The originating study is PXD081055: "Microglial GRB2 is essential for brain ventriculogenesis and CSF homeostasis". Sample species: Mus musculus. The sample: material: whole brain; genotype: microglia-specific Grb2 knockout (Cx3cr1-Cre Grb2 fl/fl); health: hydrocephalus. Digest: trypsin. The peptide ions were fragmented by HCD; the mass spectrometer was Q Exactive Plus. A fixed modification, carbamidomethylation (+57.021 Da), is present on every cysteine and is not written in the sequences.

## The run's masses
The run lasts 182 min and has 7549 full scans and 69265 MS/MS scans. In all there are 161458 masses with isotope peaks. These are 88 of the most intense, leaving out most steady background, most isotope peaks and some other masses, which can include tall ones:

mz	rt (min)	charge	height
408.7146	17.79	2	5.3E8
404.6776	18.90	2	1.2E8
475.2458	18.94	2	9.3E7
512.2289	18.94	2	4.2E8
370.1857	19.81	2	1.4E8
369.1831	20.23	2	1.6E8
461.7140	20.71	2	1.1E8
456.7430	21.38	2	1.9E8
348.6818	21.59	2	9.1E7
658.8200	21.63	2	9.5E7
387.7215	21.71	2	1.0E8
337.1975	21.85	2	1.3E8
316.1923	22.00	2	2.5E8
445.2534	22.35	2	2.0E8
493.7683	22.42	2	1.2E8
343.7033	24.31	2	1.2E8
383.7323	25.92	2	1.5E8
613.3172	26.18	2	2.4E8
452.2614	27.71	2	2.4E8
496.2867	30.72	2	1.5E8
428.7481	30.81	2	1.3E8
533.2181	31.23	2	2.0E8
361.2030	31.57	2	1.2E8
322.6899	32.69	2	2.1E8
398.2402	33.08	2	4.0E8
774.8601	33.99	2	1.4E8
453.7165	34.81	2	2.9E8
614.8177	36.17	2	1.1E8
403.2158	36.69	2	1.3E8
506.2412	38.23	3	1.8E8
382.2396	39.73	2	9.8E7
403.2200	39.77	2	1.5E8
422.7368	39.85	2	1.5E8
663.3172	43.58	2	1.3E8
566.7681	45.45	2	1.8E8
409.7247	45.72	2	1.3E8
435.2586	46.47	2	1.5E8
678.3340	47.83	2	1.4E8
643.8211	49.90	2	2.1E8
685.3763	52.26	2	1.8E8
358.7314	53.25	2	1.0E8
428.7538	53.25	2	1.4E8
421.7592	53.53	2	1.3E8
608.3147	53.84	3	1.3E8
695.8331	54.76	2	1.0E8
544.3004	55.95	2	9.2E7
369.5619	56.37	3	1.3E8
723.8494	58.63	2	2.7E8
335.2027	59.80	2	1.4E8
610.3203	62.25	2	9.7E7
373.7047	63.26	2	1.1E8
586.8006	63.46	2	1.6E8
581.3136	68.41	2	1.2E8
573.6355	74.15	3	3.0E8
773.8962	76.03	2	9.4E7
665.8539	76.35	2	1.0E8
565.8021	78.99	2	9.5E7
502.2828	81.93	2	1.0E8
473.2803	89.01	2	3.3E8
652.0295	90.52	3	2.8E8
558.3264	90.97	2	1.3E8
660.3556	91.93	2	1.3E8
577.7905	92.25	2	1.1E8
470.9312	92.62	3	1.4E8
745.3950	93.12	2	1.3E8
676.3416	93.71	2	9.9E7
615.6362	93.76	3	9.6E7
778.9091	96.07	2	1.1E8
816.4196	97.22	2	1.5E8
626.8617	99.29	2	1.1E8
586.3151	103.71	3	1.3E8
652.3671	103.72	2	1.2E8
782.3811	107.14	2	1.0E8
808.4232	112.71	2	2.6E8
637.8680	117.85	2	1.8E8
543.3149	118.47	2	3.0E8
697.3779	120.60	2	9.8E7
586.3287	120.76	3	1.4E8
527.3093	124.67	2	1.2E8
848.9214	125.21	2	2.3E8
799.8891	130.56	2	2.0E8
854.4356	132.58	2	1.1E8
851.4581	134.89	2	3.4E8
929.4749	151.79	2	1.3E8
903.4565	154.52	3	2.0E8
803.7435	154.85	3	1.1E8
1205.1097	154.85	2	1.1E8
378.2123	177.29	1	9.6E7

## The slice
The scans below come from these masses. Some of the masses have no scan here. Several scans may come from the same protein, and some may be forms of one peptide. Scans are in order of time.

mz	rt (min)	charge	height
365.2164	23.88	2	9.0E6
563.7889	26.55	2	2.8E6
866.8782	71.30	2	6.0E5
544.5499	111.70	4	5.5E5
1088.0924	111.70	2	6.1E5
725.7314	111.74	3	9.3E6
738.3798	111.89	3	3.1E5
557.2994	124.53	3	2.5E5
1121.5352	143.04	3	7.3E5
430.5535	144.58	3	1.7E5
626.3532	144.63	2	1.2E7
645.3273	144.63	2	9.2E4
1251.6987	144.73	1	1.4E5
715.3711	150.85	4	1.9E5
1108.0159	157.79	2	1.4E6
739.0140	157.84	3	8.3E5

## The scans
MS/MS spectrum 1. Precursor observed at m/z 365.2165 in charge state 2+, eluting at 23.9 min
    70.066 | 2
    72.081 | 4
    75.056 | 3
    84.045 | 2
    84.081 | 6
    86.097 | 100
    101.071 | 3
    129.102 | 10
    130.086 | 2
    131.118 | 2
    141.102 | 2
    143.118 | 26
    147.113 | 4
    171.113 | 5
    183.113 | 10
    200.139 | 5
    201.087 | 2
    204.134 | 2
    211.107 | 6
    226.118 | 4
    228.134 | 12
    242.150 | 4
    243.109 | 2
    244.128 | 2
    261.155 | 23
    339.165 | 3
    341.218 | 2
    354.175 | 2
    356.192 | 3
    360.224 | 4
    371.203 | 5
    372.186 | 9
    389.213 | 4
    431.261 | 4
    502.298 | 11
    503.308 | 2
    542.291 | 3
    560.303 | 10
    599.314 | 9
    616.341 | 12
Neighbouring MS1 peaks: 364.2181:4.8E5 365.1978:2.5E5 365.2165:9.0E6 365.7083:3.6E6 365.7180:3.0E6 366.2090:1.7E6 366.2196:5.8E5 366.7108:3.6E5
Proposed sequence: LNLQGGK
How sure: very strong, 99%
From: Lipopolysaccharide-responsive and beige-like anchor protein (Lrba, Q9ESE1)
Interpreted peaks:
84.045 → imm(Q-NH3)
84.081 → imm(K-NH3)
86.097 → imm(L/I)
101.071 → imm(Q)
129.102 → y1-H2O
130.086 → y1-NH3
147.113 → y1
200.139 → a2
204.134 → y2
211.107 → b2-NH3
228.134 → b2
242.150 → LQ internal
243.109 → QGG internal
244.128 → y3-NH3
261.155 → y3
341.218 → b3
356.192 → NLQ internal
371.203 → y4-H2O
372.186 → y4-NH3
389.213 → y4
502.298 → y5
599.314 → y6-NH3
616.341 → y6

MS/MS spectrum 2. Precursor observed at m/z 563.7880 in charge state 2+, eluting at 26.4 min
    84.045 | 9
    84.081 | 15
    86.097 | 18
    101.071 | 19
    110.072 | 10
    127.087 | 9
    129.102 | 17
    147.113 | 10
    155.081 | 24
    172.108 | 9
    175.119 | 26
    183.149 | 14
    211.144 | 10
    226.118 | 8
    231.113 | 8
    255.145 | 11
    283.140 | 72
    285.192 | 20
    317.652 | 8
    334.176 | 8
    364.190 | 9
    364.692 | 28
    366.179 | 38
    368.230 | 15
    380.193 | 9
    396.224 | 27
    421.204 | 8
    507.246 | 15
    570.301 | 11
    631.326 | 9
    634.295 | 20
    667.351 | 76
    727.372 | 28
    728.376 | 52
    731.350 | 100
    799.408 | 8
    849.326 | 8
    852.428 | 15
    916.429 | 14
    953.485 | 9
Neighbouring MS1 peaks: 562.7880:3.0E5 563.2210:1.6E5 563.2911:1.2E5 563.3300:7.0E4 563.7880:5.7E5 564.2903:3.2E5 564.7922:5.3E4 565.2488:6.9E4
Proposed sequence: LPGQPPASM(ox)GR
How sure: very strong, 99%
From: Rab GDP dissociation inhibitor beta (Gdi2, Q61598)
Interpreted peaks:
84.045 → imm(Q-NH3)
86.097 → imm(L/I)
101.071 → imm(Q)
175.119 → y1
183.149 → a2
211.144 → b2
283.140 → PGQ internal
317.652 → y6++
366.179 → y7++
368.230 → a4
380.193 → PGQP internal
396.224 → b4
421.204 → y8-H2O++
507.246 → y10++
570.301 → y6-CH4SO
634.295 → y6
667.351 → y7-CH4SO
731.350 → y7
852.428 → y9-CH4SO
916.429 → y9

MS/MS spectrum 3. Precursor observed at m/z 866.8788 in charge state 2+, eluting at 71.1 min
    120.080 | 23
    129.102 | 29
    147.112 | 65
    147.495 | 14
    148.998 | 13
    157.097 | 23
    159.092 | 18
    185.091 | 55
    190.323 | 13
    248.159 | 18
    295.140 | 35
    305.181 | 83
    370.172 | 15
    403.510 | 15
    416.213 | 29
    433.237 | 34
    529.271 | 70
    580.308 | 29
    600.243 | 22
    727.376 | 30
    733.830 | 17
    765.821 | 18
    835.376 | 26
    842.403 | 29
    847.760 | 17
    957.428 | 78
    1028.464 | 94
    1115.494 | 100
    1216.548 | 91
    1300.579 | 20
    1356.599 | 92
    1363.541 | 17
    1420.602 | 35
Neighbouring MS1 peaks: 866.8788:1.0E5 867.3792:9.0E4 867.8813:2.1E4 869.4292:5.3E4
Proposed sequence: PSQGM(ox)TSADDFFQGTK
How sure: very strong, 99%
From: Dihydropyrimidinase-related protein 1 (Crmp1, P97427)
Interpreted peaks:
120.080 → imm(F)
129.102 → y1-H2O
147.112 → y1
157.097 → a2
185.091 → b2
248.159 → y2
295.140 → b3-H2O
305.181 → y3
370.172 → b4
416.213 → y4-NH3
433.237 → y4
580.308 → y5
600.243 → b6-H2O
727.376 → y6
765.821 → y14-H2O++
842.403 → y7
957.428 → y8
1028.464 → y9
1115.494 → y10
1216.548 → y11
1356.599 → y13-CH4SO
1420.602 → y13

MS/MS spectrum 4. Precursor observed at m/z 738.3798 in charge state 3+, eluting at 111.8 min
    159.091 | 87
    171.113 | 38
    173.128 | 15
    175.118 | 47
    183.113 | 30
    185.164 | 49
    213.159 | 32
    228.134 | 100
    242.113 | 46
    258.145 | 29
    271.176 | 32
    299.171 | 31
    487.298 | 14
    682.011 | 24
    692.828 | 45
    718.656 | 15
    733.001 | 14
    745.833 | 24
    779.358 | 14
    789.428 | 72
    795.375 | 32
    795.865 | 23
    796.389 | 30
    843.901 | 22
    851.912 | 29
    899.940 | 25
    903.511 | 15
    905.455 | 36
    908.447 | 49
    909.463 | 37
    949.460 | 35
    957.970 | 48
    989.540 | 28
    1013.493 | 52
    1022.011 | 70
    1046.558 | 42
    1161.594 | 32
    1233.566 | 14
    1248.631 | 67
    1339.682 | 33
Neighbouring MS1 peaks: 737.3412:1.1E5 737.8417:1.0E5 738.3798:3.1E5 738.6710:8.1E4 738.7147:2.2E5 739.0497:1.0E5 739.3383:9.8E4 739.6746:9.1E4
Proposed sequence: GLGAVILVHAENGDLIAQEQK and a calcium ion in place of two protons (+37.947 Da), position not fixed by the fragments
How sure: weak, 40%
From: Dihydropyrimidinase-related protein 1 (Crmp1, P97427), if the peptide is right
Interpreted peaks:
171.113 → b2
185.164 → VI-CO internal
213.159 → VI internal
228.134 → b3
258.145 → y2-NH3
271.176 → a4
299.171 → b4
692.828 → b14++
745.833 → y13++
851.912 → y15++
899.940 → y16-NH3++
905.455 → b18++
908.447 → y16++
949.460 → y17-NH3++
1013.493 → y19-NH3++
1022.011 → y19++

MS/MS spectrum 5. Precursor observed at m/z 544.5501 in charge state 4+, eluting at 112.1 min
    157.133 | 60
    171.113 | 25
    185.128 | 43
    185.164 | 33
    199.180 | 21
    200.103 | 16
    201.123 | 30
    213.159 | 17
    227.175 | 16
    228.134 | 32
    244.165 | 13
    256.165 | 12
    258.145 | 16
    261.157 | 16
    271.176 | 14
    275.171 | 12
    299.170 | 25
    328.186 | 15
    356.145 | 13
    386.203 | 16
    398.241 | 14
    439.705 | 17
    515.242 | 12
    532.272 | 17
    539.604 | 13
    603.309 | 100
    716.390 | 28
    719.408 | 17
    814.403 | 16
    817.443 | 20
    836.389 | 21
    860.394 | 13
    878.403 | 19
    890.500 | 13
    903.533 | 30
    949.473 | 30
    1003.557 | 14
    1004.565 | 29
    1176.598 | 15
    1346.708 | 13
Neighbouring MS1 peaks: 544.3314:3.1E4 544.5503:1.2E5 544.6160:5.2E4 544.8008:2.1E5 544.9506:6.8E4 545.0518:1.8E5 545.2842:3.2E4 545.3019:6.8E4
Proposed sequence: GLGAVILVHAENGDLIAQEQK
How sure: strong, 90%
From: Dihydropyrimidinase-related protein 1 (Crmp1, P97427)
Interpreted peaks:
171.113 → b2
228.134 → b3
258.145 → y2-NH3
271.176 → a4
275.171 → y2
299.170 → b4
386.203 → y3-H2O
398.241 → b5
515.242 → y4-NH3
532.272 → y4
603.309 → y5
716.390 → y6
1346.708 → b14

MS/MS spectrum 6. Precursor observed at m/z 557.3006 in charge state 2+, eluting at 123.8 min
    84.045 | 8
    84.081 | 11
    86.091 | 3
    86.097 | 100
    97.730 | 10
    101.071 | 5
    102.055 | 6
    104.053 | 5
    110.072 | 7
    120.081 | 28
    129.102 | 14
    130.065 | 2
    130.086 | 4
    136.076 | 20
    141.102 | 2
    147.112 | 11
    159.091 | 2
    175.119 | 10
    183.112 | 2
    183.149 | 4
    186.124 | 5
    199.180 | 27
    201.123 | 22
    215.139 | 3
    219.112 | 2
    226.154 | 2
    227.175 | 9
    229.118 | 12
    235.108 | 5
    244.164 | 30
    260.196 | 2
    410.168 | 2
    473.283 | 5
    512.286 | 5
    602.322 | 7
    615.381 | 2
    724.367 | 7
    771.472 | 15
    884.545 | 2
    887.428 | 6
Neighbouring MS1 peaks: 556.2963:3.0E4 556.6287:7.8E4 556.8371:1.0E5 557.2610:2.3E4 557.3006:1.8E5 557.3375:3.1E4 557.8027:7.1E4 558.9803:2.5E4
Proposed sequence: LLYAFFDPK
How sure: strong, 95%
From: Oligophrenin-1 (Ophn1, Q99J31)
Interpreted peaks:
84.081 → imm(K-NH3)
86.097 → imm(L/I)
120.081 → imm(F)
129.102 → y1-H2O
130.086 → y1-NH3
136.076 → imm(Y)
147.112 → y1
199.180 → a2
219.112 → AF internal
226.154 → y2-H2O
227.175 → b2
235.108 → YA internal
244.164 → y2
410.168 → FFD internal
724.367 → y6
887.428 → y7

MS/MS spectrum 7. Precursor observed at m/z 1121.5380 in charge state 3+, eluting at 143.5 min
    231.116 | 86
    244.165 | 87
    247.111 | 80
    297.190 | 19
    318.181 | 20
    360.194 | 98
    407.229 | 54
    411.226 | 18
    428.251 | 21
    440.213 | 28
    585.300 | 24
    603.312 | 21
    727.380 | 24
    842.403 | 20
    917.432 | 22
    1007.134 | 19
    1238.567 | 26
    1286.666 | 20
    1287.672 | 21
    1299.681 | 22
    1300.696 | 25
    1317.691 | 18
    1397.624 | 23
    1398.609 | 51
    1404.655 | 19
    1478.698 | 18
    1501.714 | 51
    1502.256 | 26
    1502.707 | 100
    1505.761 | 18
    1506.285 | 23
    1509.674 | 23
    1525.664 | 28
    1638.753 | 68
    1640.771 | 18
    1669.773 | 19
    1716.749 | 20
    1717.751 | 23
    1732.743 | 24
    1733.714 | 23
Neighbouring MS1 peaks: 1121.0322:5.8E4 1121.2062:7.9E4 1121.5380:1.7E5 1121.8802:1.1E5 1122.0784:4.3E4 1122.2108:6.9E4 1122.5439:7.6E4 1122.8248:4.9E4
Proposed sequence: M(ox)VIPGGIDVN(deam)TYLQKPSQGMTSADDFFQGTK
How sure: very weak, 35%
Next best: MVIPGGIDVN(deam)TYLQKPSQGM(ox)TSADDFFQGTK [very weak, 15%]
From: Dihydropyrimidinase-related protein 1 (Crmp1, P97427), if the peptide is right
Interpreted peaks under the best match:
247.111 → b2
360.194 → b3
440.213 → PGGID internal
727.380 → y6
842.403 → y7
1501.714 → b14-NH3
1716.749 → y16
1717.751 → y16 M+1

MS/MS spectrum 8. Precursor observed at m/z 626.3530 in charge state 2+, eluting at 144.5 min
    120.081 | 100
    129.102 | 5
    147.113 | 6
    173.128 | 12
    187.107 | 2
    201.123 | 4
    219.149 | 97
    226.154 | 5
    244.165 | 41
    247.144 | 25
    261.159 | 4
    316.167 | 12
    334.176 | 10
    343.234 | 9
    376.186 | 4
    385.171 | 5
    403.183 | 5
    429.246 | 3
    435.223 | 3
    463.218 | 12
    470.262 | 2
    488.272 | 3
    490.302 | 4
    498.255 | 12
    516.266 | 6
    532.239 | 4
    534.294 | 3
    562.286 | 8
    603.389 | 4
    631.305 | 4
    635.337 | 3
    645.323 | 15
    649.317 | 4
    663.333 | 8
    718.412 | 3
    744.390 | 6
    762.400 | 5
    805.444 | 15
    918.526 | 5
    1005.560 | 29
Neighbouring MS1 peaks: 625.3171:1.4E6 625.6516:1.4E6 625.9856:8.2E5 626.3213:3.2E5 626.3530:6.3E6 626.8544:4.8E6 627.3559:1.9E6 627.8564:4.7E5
Proposed sequence: FVSISDLFVPK
How sure: very strong, 99%
From: Rab GDP dissociation inhibitor beta (Gdi2, Q61598)
Interpreted peaks:
120.081 → imm(F)
129.102 → y1-H2O
147.113 → y1
173.128 → SI-CO internal
187.107 → VS internal
201.123 → SI internal
219.149 → a2
226.154 → y2-H2O
244.165 → y2
247.144 → b2
261.159 → LF internal
316.167 → b3-H2O
334.176 → b3
343.234 → y3
376.186 → DLF internal
403.183 → SISD internal
429.246 → b4-H2O
463.218 → SDLF internal
490.302 → y4
534.294 → b5
603.389 → y5
631.305 → b6-H2O
649.317 → b6
718.412 → y6
744.390 → b7-H2O
762.400 → b7
805.444 → y7
918.526 → y8
1005.560 → y9

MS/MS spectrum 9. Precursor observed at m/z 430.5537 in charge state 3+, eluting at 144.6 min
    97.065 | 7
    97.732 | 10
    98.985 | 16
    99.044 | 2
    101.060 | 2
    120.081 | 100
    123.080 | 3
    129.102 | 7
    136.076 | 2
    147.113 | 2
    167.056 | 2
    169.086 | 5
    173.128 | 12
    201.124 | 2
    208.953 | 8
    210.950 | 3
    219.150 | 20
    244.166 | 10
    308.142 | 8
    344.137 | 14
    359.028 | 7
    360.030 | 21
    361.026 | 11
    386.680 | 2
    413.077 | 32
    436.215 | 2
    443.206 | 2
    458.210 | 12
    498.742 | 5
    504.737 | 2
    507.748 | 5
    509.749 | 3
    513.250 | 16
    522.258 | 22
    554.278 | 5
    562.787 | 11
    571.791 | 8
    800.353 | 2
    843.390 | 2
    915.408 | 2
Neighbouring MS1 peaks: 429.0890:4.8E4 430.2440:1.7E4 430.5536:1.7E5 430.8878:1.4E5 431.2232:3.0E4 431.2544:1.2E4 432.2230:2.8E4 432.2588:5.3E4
Against scan 8, the neutral mass is about 37.95 Da heavier. The peaks in common include scan 8's y1 and y2. Shifted by that mass: that scan's b7 to 800.353, y7 to 843.390.
Proposed sequence: FVSISDLFVPK and a calcium ion in place of two protons (+37.947 Da), position not fixed by the fragments
How sure: strong, 90%
From: Rab GDP dissociation inhibitor beta (Gdi2, Q61598)
Interpreted peaks:
120.081 → imm(F)
129.102 → y1-H2O
147.113 → y1
173.128 → SI-CO internal
201.124 → SI internal
219.150 → a2
244.166 → y2
513.250 → y9-H2O++
522.258 → y9++
562.787 → y10-H2O++
571.791 → y10++
800.353 → b7
843.390 → y7

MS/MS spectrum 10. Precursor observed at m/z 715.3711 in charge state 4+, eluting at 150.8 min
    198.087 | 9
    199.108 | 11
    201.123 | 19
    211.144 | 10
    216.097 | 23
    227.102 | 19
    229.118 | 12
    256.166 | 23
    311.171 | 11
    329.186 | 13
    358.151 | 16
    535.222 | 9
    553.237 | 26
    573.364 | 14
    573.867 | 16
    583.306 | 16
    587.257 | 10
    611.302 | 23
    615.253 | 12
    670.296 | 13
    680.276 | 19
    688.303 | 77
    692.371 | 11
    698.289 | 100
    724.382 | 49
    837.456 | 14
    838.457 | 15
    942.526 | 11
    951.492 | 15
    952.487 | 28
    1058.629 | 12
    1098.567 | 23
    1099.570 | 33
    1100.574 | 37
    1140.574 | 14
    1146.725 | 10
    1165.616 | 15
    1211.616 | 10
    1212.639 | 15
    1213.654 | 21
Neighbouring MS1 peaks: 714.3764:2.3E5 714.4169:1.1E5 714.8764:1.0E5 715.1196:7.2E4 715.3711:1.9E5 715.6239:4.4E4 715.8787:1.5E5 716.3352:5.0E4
Proposed sequence: AALAGGTTM(ox)IIDHVVPEPGSSLLTSFEK via the M+1 peak
How sure: weak, 60%
From: Dihydropyrimidinase-related protein 1 (Crmp1, P97427), if the peptide is right
Interpreted peaks:
198.087 → GGT-H2O internal
216.097 → GGT internal
256.166 → b3
583.306 → y11++
611.302 → y5
724.382 → y6
837.456 → y7
838.457 → y7 M+1
1099.570 → y20-NH3++
1165.616 → y11

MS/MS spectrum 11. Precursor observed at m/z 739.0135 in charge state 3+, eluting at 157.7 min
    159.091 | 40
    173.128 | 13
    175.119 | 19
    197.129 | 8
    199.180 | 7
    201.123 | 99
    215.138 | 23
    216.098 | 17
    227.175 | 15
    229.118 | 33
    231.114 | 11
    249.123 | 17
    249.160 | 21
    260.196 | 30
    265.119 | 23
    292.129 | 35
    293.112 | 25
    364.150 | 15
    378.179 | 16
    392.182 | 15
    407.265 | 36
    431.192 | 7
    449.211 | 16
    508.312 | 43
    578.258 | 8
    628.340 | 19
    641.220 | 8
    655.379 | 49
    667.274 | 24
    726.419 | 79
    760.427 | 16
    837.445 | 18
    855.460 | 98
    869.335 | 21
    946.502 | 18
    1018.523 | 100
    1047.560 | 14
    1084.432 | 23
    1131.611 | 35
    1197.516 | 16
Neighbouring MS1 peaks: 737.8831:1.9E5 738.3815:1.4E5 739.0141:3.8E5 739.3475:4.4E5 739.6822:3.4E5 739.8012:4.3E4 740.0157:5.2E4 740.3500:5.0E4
Proposed sequence: DLYQM(ox)SDSQLYEAFTFLK
How sure: very strong, 99%
From: Dihydropyrimidinase-related protein 1 (Crmp1, P97427)
Interpreted peaks:
201.123 → a2
216.098 → SQ internal
229.118 → b2
231.114 → FT-H2O internal
249.123 → FT internal
260.196 → y2
265.119 → YE-CO internal
292.129 → YQ internal
293.112 → YE internal
364.150 → YEA internal
392.182 → b3
407.265 → y3
508.312 → y4
655.379 → y5
667.274 → b5
726.419 → y6
837.445 → y7-H2O
855.460 → y7
869.335 → b7
1018.523 → y8
1084.432 → b9
1131.611 → y9
1197.516 → b10

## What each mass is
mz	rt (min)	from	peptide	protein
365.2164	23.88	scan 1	LNLQGGK	Lrba
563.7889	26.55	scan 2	LPGQPPASM(ox)GR	Gdi2
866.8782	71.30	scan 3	PSQGM(ox)TSADDFFQGTK	Crmp1
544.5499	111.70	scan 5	GLGAVILVHAENGDLIAQEQK	Crmp1
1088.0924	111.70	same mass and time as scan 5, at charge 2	GLGAVILVHAENGDLIAQEQK	Crmp1
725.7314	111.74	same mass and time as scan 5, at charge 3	GLGAVILVHAENGDLIAQEQK	Crmp1
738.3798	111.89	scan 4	GLGAVILVHAENGDLIAQEQK, carrying a calcium ion in place of two protons (+37.947 Da) at an undetermined site (only a guess)	Crmp1, if the peptide is right
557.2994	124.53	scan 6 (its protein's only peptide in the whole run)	LLYAFFDPK	Ophn1 (rests on one peptide)
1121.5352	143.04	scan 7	M(ox)VIPGGIDVN(deam)TYLQKPSQGMTSADDFFQGTK (only a guess)	Crmp1, if the peptide is right
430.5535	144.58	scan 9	FVSISDLFVPK with a calcium ion in place of two protons (+37.947 Da); the site is not settled	Gdi2
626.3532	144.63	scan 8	FVSISDLFVPK	Gdi2
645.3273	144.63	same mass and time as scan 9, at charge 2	FVSISDLFVPK plus a calcium ion in place of two protons (+37.947 Da), site not determined	Gdi2
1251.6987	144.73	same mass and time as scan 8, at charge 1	FVSISDLFVPK	Gdi2
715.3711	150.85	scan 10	AALAGGTTM(ox)IIDHVVPEPGSSLLTSFEK via the M+1 peak (uncertain)	Crmp1, if the peptide is right
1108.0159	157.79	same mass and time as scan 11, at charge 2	DLYQM(ox)SDSQLYEAFTFLK	Crmp1
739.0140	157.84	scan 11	DLYQM(ox)SDSQLYEAFTFLK	Crmp1

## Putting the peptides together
- Scans 2, 8 and 9: 2 peptides of Rab GDP dissociation inhibitor beta (Gdi2, Q61598). These scans cover residues 58-68 and 380-390 of its 445 residues.
- Scans 3, 5 and 11: 3 peptides of Dihydropyrimidinase-related protein 1 (Crmp1, P97427). These scans cover residues 79-94 and 172-210 of its 572 residues. Scans 4, 7 and 10 may belong here too.